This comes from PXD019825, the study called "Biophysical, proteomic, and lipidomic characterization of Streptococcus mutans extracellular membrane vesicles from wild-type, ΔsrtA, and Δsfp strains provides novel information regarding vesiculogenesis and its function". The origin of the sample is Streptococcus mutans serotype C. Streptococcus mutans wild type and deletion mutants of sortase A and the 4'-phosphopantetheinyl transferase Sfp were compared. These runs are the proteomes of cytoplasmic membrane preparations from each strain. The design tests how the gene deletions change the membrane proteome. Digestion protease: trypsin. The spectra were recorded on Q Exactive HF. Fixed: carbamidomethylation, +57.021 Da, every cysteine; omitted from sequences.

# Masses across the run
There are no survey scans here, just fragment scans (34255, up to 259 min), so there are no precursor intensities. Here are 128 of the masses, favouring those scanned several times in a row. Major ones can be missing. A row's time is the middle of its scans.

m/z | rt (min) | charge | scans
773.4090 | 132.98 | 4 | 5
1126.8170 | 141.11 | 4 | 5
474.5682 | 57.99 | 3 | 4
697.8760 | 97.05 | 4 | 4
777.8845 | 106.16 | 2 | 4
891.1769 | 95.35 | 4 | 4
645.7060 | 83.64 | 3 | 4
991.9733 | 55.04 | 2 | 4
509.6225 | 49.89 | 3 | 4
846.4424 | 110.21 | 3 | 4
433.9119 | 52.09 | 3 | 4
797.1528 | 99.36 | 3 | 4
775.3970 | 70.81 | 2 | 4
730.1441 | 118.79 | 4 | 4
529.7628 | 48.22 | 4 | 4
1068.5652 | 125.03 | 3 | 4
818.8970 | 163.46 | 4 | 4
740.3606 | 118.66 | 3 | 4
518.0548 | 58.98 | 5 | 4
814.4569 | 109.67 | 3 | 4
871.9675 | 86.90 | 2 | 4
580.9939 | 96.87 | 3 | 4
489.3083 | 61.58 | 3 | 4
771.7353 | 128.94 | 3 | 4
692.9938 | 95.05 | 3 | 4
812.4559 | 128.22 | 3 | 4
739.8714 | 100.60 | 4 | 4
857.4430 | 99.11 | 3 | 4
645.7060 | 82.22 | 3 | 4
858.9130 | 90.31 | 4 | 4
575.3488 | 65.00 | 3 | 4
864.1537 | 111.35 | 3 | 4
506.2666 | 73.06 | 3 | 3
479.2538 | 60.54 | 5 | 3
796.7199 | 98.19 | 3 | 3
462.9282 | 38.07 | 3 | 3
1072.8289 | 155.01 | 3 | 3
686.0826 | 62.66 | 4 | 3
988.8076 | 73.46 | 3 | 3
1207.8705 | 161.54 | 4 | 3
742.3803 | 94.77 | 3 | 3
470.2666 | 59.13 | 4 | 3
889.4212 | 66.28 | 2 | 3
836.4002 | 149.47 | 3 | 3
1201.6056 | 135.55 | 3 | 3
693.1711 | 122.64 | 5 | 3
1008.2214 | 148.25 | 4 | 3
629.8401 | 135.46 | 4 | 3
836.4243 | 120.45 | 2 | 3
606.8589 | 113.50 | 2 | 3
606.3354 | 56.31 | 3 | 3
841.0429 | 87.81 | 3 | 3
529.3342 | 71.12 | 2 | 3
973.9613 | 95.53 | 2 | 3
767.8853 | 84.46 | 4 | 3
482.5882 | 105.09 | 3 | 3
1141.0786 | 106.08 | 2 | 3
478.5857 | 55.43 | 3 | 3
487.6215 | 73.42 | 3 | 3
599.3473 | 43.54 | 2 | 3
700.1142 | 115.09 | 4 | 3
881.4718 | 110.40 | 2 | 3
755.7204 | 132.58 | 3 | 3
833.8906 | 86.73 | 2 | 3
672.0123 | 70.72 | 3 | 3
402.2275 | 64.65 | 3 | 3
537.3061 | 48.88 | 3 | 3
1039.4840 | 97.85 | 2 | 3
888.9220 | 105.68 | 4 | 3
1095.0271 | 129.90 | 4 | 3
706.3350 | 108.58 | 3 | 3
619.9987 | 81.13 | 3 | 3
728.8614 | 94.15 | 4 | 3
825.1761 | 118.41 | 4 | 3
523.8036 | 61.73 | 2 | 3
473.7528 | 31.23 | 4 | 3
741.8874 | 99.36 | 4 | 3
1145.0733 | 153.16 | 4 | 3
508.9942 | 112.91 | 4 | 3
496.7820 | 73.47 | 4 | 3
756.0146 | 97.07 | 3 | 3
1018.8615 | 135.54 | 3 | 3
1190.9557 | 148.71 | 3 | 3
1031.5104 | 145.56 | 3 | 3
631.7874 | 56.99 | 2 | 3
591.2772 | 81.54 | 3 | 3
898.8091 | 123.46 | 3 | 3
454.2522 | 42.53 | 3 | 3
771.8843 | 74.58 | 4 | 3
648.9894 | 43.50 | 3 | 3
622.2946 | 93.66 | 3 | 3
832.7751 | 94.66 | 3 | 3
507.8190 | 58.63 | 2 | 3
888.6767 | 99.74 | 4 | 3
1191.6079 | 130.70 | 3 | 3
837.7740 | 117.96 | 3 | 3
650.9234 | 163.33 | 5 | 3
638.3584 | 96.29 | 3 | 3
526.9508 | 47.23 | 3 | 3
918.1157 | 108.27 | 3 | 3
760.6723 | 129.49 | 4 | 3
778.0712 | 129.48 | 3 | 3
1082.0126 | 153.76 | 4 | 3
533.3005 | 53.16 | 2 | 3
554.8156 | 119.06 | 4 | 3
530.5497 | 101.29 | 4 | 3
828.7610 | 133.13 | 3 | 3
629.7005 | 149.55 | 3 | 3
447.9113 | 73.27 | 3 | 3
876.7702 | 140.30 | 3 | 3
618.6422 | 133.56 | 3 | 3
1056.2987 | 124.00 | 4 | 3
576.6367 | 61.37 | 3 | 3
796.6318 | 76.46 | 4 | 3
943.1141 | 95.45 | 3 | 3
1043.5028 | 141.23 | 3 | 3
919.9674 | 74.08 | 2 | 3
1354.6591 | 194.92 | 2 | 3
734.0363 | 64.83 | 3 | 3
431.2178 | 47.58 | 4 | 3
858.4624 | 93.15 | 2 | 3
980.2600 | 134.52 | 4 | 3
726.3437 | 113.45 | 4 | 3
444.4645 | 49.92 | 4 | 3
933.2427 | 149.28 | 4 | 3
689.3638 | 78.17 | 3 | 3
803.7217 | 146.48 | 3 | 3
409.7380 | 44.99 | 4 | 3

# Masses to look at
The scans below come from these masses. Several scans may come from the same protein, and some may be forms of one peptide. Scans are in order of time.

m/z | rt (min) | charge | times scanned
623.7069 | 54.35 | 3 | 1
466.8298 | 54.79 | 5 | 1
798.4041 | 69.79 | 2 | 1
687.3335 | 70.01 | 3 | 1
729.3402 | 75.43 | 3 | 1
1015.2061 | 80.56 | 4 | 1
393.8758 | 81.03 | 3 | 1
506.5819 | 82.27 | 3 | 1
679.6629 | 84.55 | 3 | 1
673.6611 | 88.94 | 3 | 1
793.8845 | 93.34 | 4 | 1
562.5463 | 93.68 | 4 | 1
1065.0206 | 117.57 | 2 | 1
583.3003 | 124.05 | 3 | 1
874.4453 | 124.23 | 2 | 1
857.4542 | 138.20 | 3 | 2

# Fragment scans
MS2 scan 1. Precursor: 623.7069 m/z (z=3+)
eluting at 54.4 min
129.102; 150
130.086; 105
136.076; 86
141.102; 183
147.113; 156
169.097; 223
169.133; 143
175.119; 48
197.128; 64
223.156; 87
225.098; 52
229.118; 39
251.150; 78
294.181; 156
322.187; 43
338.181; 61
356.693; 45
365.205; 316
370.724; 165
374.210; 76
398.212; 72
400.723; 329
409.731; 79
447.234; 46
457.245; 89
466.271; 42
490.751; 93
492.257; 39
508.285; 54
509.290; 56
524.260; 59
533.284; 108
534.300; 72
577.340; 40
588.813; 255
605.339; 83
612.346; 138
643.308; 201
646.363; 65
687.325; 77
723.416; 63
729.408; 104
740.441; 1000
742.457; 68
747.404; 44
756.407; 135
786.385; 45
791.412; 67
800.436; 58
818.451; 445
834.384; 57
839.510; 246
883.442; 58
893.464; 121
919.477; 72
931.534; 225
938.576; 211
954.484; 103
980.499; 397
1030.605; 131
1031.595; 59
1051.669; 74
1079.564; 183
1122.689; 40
Fragment assignments: 147.113 -> y1 | 740.441 -> y7 | 370.724 -> y7++ | 839.510 -> y8 | 938.576 -> y9 | 1051.669 -> y10 | 1122.689 -> y11 | 251.150 -> b2 | 322.187 -> b3 | 533.284 -> b5 | 646.363 -> b6 | 374.210 -> b7++ | 818.451 -> b8 | 409.731 -> b8++ | 931.534 -> b9 | 466.271 -> b9++ | 1030.605 -> b10 | 129.102 -> y1-H2O | 130.086 -> y1-NH3 | 723.416 -> y7-NH3 | 729.408 -> b7-H2O | 365.205 -> b7-H2O++ | 800.436 -> b8-H2O | 400.723 -> b8-H2O++ | 223.156 -> a2 | 169.133 -> VP-CO internal | 197.128 -> VP internal | 398.212 -> PGSR internal
Candidates, best first: {"HIAPNLTAIVVPGSRPVK": "99%"}
Apparently also in the isolation window: APVSHIWYFK [z=2] - 169.097 -> b2 | 294.181 -> y2 | 457.245 -> y3 | 492.257 -> b5 | 605.339 -> b6 | 756.407 -> y5 | 893.464 -> y6 | 954.484 -> b8 | 980.499 -> y7 | 1079.564 -> y8

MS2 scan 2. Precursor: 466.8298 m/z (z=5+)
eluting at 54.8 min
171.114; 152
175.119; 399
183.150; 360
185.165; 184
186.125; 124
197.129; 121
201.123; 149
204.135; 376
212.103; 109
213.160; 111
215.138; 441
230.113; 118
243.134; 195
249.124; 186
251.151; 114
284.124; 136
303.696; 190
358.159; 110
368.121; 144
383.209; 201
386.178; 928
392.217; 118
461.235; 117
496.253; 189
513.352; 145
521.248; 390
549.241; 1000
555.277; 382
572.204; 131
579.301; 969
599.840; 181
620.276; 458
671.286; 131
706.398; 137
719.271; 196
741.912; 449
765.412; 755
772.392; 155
Fragment assignments: 204.135 -> y2 | 392.217 -> y4 | 555.277 -> y5 | 765.412 -> y7 | 383.209 -> y7++ | 386.178 -> b3 | 549.241 -> b4 | 620.276 -> b5 | 186.125 -> y2-H2O | 521.248 -> a4 | 368.121 -> HDD internal | 461.235 -> PLYS internal
Candidates, best first: {"NRDYAFGFHDDVKPLYSTGK": "90%"}

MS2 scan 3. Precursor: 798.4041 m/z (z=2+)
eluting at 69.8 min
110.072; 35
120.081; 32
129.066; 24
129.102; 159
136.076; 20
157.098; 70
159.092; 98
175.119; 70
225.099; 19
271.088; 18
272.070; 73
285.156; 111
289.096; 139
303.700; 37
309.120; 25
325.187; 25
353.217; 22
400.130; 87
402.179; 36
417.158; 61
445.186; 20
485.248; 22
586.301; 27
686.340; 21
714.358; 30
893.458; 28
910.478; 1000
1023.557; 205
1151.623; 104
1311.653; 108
Fragment assignments: 175.119 -> y1 | 485.248 -> y3 | 586.301 -> y4 | 714.358 -> y5 | 910.478 -> y7 | 1023.557 -> y8 | 1151.623 -> y9 | 1311.653 -> y10 | 157.098 -> b2 | 285.156 -> b3 | 445.186 -> b4 | 893.458 -> y7-NH3 | 129.102 -> a2 | 289.096 -> QC internal | 325.187 -> PVQ internal | 402.179 -> CQI internal | 417.158 -> QCQ internal | 120.081 -> F immonium | 136.076 -> Y immonium
Candidates, best first: {"GVQCQIPVQTYFR": "99%"}

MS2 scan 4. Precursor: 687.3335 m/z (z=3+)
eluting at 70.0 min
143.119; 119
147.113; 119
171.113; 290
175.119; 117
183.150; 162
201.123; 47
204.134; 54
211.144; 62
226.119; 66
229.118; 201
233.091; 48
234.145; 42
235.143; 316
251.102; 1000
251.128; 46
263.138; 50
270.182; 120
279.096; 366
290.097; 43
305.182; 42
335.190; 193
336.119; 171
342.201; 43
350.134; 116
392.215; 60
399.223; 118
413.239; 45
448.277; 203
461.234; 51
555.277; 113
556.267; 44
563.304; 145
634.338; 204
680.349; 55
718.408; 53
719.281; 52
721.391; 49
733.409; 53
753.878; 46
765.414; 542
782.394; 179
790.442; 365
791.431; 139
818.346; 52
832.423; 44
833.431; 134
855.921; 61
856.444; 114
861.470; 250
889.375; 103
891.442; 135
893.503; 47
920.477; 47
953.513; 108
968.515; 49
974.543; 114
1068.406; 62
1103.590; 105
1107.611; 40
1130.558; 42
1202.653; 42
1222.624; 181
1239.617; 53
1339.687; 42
Relative to scan 2, the neutral mass is about 270.13 Da lighter. Recurring here: scan 2's y2, y4, y5 and y7. Moved by the same mass: that scan's b5 to 350.134 (b3 here).
Fragment assignments: 147.113 -> y1 | 204.134 -> y2 | 305.182 -> y3 | 392.215 -> y4 | 555.277 -> y5 | 765.414 -> y7 | 893.503 -> y8 | 1107.611 -> y10 | 1222.624 -> y11 | 680.349 -> y12++ | 753.878 -> y13++ | 782.394 -> y14++ | 855.921 -> y15++ | 891.442 -> y16++ | 279.096 -> b2 | 350.134 -> b3 | 1068.406 -> b9 | 251.102 -> a2
Candidates, best first: {"DYAFGFHDDVKPLYSTGK": "99%"}

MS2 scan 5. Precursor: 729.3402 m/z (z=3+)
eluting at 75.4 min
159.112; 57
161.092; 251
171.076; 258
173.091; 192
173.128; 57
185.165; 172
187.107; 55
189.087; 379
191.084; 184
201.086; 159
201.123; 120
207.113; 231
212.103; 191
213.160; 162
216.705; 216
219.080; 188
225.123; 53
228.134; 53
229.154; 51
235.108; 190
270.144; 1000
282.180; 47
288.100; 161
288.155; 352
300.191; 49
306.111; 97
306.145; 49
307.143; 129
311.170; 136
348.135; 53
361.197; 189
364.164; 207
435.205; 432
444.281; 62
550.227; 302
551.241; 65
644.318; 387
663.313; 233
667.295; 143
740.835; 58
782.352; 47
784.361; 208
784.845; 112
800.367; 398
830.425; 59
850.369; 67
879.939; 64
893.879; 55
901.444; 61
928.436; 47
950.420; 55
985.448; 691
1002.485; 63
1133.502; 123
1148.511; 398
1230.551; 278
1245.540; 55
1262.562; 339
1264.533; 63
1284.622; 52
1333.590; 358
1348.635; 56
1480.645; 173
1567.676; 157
Fragment assignments: 307.143 -> y2 | 364.164 -> y3 | 435.205 -> y4 | 550.227 -> y5 | 663.313 -> y6 | 800.367 -> y7 | 928.436 -> y8 | 985.448 -> y9 | 1148.511 -> y10 | 1262.562 -> y11 | 1333.590 -> y12 | 667.295 -> y12++ | 1480.645 -> y13 | 740.835 -> y13++ | 1567.676 -> y14 | 784.361 -> y14++ | 189.087 -> b2 | 288.155 -> b3 | 782.352 -> y7-H2O | 1245.540 -> y11-NH3 | 171.076 -> b2-H2O | 270.144 -> b3-H2O | 161.092 -> a2 | 159.112 -> SV-CO internal | 173.128 -> LS-CO internal | 185.165 -> VL-CO internal | 187.107 -> SV internal | 191.084 -> SM-CO internal | 201.123 -> LS internal | 207.113 -> SF-CO internal | 213.160 -> VL internal | 219.080 -> SM internal | 235.108 -> SF internal | 282.180 -> SVL-H2O internal | 288.100 -> SMS-H2O internal | 300.191 -> SVL internal | 306.111 -> SMS internal | 306.145 -> SFA internal
Candidates, best first: {"TSVLSMSFANYGQHLDAGCK": "99%"}

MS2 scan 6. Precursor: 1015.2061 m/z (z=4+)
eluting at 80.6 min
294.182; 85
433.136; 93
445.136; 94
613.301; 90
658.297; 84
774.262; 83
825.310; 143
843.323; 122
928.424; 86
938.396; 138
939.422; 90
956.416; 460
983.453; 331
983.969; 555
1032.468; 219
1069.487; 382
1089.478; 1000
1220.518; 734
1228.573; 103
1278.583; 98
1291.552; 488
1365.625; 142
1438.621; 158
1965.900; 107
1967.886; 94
Fragment assignments: 613.301 -> y5 | 1228.573 -> y11 | 1365.625 -> y12 | 1965.900 -> y17 | 983.453 -> y17++ | 1278.583 -> y23++ | 843.323 -> b7 | 956.416 -> b8 | 1069.487 -> b9 | 658.297 -> b11++ | 825.310 -> b7-H2O | 938.396 -> b8-H2O | 433.136 -> MDGE internal
Candidates, best first: {"SHIECDTILMDGESSSDTIPFNEIHNSDVSLEHEAK picked at isotope +1": "90%"}

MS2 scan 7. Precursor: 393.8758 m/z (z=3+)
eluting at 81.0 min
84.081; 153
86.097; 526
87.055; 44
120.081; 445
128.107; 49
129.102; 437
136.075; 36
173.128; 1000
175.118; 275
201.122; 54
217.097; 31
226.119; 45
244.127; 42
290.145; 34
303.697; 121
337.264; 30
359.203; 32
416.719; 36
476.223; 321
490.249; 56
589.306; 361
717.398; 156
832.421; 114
Fragment assignments: 175.118 -> y1 | 290.145 -> y2 | 476.223 -> y3 | 589.306 -> y4 | 717.398 -> y5 | 359.203 -> y5++ | 832.421 -> y6 | 416.719 -> y6++ | 490.249 -> y7++ | 201.122 -> b2 | 173.128 -> a2 | 244.127 -> DK internal | 84.081 -> K-NH3 immonium | 86.097 -> L/I immonium | 120.081 -> F immonium
Candidates, best first: {"SIFDKLWDR": "99%"}

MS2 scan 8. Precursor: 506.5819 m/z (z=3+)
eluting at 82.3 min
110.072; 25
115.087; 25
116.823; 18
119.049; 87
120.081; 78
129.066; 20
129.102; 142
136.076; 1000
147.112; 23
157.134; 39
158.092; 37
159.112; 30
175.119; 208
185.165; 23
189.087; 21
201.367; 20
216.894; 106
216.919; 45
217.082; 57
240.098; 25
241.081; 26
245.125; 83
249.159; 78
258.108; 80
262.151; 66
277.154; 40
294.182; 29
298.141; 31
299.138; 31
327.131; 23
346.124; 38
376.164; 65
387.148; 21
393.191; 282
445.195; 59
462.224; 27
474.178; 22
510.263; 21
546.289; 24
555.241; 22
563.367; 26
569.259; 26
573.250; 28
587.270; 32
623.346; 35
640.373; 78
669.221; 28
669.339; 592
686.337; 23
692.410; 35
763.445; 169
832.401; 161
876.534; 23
Fragment assignments: 175.119 -> y1 | 262.151 -> y2 | 393.191 -> y3 | 669.339 -> y5 | 832.401 -> y6 | 445.195 -> b4 | 573.250 -> b5 | 686.337 -> b6 | 158.092 -> y1-NH3 | 245.125 -> y2-NH3 | 376.164 -> y3-NH3 | 298.141 -> b3-H2O | 555.241 -> b5-H2O | 159.112 -> a2 | 189.087 -> SE-CO internal | 217.082 -> SE internal | 240.098 -> EQ-H2O internal | 249.159 -> LY-CO internal | 258.108 -> EQ internal | 277.154 -> LY internal | 346.124 -> SEE internal | 387.148 -> EEQ internal | 136.076 -> Y immonium
Candidates, best first: {"VSEEQLYYIMSR": "99%"}

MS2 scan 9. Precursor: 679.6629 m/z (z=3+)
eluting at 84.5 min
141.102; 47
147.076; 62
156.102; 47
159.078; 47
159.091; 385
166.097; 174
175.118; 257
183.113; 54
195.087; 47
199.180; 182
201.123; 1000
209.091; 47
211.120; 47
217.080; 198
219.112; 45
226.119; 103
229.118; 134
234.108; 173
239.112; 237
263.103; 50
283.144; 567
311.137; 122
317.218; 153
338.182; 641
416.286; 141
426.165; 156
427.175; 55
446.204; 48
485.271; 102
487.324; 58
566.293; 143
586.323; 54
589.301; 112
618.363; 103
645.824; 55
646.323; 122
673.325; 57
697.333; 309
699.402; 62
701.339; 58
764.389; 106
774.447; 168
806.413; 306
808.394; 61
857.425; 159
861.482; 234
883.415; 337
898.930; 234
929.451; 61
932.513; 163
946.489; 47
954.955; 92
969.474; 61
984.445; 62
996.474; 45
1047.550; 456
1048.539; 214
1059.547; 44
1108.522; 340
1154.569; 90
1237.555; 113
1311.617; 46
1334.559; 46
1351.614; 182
Fragment assignments: 175.118 -> y1 | 338.182 -> y2 | 566.293 -> y4 | 697.333 -> y5 | 883.415 -> y6 | 1108.522 -> y8 | 1237.555 -> y9 | 1351.614 -> y10 | 229.118 -> b2 | 929.451 -> b8 | 1154.569 -> b10 | 201.123 -> a2 | 217.080 -> SE internal | 226.119 -> PQ internal | 485.271 -> EIKN internal | 159.091 -> W immonium
Candidates, best first: {"DISEIKNEPQWMLDYR": "99%"}

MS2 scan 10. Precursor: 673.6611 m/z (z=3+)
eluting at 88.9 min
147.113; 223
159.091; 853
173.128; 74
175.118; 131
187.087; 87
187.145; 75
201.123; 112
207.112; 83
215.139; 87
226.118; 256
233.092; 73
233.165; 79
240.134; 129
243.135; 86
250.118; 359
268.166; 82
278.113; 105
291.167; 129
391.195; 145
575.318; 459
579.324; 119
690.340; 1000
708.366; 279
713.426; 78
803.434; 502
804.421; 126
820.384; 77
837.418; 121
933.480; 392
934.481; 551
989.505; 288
Fragment assignments: 147.113 -> y1 | 291.167 -> y3 | 575.318 -> y6 | 690.340 -> y7 | 803.434 -> y8 | 989.505 -> y9 | 240.134 -> b3-H2O | 173.128 -> TV-CO internal | 187.145 -> TL-CO internal | 201.123 -> TV internal | 215.139 -> TL internal | 243.135 -> LE internal | 159.091 -> W immonium
Candidates, best first: {"GTVEENGTLEWIDGNLGSK": "90%"}
Apparently also in the isolation window: NYIATIEDYPQEGVTFR [z=3] - 175.118 -> y1 | 278.113 -> b2 | 391.195 -> b3 | 579.324 -> y5 | 708.366 -> y6 | 933.480 -> y8

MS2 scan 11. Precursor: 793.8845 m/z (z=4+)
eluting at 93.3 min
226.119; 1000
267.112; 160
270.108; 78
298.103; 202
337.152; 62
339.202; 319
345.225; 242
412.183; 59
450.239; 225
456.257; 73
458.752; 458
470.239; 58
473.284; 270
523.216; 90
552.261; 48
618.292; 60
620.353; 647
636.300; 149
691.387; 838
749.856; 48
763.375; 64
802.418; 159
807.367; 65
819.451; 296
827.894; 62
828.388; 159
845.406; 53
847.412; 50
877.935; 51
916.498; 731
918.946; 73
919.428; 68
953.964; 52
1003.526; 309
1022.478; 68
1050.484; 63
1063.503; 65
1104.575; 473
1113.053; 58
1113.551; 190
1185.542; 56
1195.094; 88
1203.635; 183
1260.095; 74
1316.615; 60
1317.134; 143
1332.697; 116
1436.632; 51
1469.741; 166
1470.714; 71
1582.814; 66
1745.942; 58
Fragment assignments: 345.225 -> y3 | 473.284 -> y4 | 620.353 -> y5 | 691.387 -> y6 | 819.451 -> y7 | 916.498 -> y8 | 458.752 -> y8++ | 1003.526 -> y9 | 1104.575 -> y10 | 1203.635 -> y11 | 1332.697 -> y12 | 1469.741 -> y13 | 1582.814 -> y14 | 1063.503 -> y18++ | 1113.053 -> y19++ | 1260.095 -> y21++ | 456.257 -> y4-NH3 | 802.418 -> y7-NH3 | 450.239 -> y8-NH3++ | 298.103 -> b3-H2O | 523.216 -> b5-H2O | 636.300 -> b6-H2O | 226.119 -> PQ internal | 339.202 -> PQL internal | 412.183 -> GEPQ internal | 470.239 -> PQLM internal
Candidates, best first: {"EGEPQLMYVDQHYIHEVTSPQAFQGLR": "99%"}

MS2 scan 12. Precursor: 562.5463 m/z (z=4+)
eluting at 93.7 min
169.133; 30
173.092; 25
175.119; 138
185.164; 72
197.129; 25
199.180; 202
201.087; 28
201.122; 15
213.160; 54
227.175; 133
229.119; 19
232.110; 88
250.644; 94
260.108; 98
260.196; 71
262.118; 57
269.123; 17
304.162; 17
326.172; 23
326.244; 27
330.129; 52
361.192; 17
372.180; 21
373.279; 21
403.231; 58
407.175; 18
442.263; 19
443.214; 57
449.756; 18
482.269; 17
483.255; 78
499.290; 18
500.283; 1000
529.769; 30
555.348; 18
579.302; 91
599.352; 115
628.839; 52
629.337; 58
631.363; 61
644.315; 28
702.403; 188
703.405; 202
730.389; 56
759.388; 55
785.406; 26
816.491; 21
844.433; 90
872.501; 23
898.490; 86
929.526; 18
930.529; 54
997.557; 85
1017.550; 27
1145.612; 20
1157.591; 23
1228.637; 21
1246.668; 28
Fragment assignments: 175.119 -> y1 | 304.162 -> y2 | 403.231 -> y3 | 599.352 -> y5 | 730.389 -> y6 | 844.433 -> y7 | 500.283 -> b4 | 250.644 -> b4++ | 785.406 -> b7 | 898.490 -> b8 | 449.756 -> b8++ | 997.557 -> b9 | 499.290 -> b9++ | 1157.591 -> b10 | 579.302 -> b10++ | 628.839 -> b11++ | 759.388 -> b13++ | 482.269 -> b4-H2O | 483.255 -> b4-NH3 | 169.133 -> VP-CO internal | 185.164 -> LV-CO internal | 197.129 -> VP internal | 201.122 -> DL-CO internal | 213.160 -> LV internal | 229.119 -> DL internal | 232.110 -> VC-CO internal | 260.108 -> VC internal | 262.118 -> FN internal | 326.172 -> PVE internal | 407.175 -> CVF internal | 629.337 -> b11++ 13C
Candidates, best first: {"KNEKGDLLVCVFNMVPVER": "99%"}
Apparently also in the isolation window: IIVITGASGGLAEEIIK [z=3] - 227.175 -> b2 | 260.196 -> y2 | 326.244 -> b3 | 373.279 -> y3 | 631.363 -> y5 | 702.403 -> y6 | 929.526 -> y9

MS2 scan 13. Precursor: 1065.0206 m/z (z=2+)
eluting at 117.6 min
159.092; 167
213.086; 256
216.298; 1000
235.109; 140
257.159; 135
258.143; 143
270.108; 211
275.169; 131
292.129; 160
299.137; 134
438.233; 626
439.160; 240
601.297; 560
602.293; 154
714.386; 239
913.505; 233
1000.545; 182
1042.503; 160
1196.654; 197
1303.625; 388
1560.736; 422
Fragment assignments: 275.169 -> y2 | 438.233 -> y3 | 601.297 -> y4 | 714.386 -> y5 | 1042.503 -> y8 | 1303.625 -> y10 | 257.159 -> y2-H2O | 258.143 -> y2-NH3 | 213.086 -> PD internal | 270.108 -> GPD internal | 292.129 -> YQ internal | 159.092 -> W immonium
Candidates, best first: {"WGPDLSGINFNDVIYYQK": "90%"}

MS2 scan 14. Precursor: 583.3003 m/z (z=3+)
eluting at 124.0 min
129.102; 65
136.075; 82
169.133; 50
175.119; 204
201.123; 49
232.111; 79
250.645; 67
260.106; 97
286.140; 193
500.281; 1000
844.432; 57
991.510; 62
Fragment assignments: 175.119 -> y1 | 500.281 -> y4 | 250.645 -> y4++ | 844.432 -> y7 | 991.510 -> y8 | 286.140 -> b3 | 232.111 -> VC-CO internal | 260.106 -> VC internal
Candidates, best first: {"GDLLVCVFNMVPVER": "90%"}

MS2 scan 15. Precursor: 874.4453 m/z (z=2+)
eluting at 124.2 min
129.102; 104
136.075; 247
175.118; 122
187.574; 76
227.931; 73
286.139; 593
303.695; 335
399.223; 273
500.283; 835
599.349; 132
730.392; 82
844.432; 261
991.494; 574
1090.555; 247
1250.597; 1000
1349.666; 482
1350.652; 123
Same neutral mass as scan 14, at another charge and at about the same time. Recurring here: that scan's b3, y1, y4, y7 and y8.
Fragment assignments: 175.118 -> y1 | 500.283 -> y4 | 599.349 -> y5 | 730.392 -> y6 | 844.432 -> y7 | 991.494 -> y8 | 1090.555 -> y9 | 1250.597 -> y10 | 1349.666 -> y11 | 286.139 -> b3 | 399.223 -> b4
Candidates, best first: {"GDLLVCVFNMVPVER": "99%"}

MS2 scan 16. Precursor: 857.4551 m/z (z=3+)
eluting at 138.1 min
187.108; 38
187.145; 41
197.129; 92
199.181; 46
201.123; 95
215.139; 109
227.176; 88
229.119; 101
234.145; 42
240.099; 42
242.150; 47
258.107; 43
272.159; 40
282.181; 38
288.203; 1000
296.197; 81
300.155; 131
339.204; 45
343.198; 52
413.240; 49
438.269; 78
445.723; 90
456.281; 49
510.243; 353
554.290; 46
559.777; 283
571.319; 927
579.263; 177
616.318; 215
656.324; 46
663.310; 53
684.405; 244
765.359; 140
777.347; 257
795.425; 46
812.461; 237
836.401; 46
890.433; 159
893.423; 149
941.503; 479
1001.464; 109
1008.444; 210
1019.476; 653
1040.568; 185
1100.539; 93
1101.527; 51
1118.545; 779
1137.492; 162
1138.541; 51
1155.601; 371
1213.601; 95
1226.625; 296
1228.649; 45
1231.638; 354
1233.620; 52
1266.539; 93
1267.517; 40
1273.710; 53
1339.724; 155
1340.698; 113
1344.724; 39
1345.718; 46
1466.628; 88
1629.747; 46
Fragment assignments: 288.203 -> y2 | 571.319 -> y5 | 684.405 -> y6 | 812.461 -> y7 | 941.503 -> y8 | 1040.568 -> y9 | 1155.601 -> y10 | 1226.625 -> y11 | 1339.724 -> y12 | 663.310 -> b6 | 777.347 -> b7 | 890.433 -> b8 | 445.723 -> b8++ | 1019.476 -> b9 | 510.243 -> b9++ | 1118.545 -> b10 | 559.777 -> b10++ | 1231.638 -> b11 | 616.318 -> b11++ | 1344.724 -> b12 | 554.290 -> y5-NH3 | 795.425 -> y7-NH3 | 1001.464 -> b9-H2O | 1100.539 -> b10-H2O | 1101.527 -> b10-NH3 | 199.181 -> LL-CO internal | 201.123 -> EV-CO internal | 227.176 -> LL internal | 229.119 -> EV internal | 240.099 -> EQ-H2O internal | 242.150 -> QI internal | 258.107 -> EQ internal | 282.181 -> IPA internal | 300.155 -> EIG internal | 339.204 -> QIP internal | 413.240 -> LLAD internal | 1345.718 -> b12 13C
Candidates, best first: {"HPEIGENLEVLLADVEQIPADIR": "99%"}

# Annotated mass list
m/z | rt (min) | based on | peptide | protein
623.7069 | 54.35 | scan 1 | HIAPNLTAIVVPGSRPVK | leuC
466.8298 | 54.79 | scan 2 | NRDYAFGFHDDVKPLYSTGK | FeS assembly protein SufB (Q8DTP0)
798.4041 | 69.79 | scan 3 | GVQCQIPVQTYFR | FeS assembly protein SufB (Q8DTP0)
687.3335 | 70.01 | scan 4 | DYAFGFHDDVKPLYSTGK | FeS assembly protein SufB (Q8DTP0)
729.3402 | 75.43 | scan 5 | TSVLSMSFANYGQHLDAGCK | FeS assembly protein SufB (Q8DTP0)
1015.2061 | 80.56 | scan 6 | SHIECDTILMDGESSSDTIPFNEIHNSDVSLEHEAK picked at isotope +1 | FeS assembly protein SufB (Q8DTP0)
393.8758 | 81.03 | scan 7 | SIFDKLWDR | leuC
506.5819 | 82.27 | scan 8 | VSEEQLYYIMSR | FeS assembly protein SufB (Q8DTP0)
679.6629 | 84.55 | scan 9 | DISEIKNEPQWMLDYR | FeS assembly protein SufB (Q8DTP0)
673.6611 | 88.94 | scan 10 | GTVEENGTLEWIDGNLGSK | FeS assembly protein SufB (Q8DTP0)
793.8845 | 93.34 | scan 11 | EGEPQLMYVDQHYIHEVTSPQAFQGLR | leuC
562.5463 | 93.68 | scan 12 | KNEKGDLLVCVFNMVPVER | glgB
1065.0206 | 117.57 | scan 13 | WGPDLSGINFNDVIYYQK | FeS assembly protein SufB (Q8DTP0)
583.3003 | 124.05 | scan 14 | GDLLVCVFNMVPVER | glgB
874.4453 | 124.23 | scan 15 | GDLLVCVFNMVPVER | glgB
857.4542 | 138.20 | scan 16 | HPEIGENLEVLLADVEQIPADIR | sodA

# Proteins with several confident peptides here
- Scans 1, 7 and 11: 3 peptides of 3-isopropylmalate dehydratase large subunit (leuC, Q8DTG4). These scans cover residues 5-13, 20-46 and 357-374 of its 461 residues.
- Scans 2, 3, 4, 5, 6, 8, 9, 10 and 13: 9 peptides of FeS assembly protein SufB (SMU_1293c, Q8DTP0). These scans cover residues 3-22, 31-46, 61-78, 186-198, 271-289, 306-325, 366-401 and 405-416 of its 460 residues.
- Scans 12, 14 and 15: 2 peptides of 1,4-alpha-glucan branching enzyme GlgB (glgB, Q8DT52). These scans cover residues 541-559 of its 628 residues.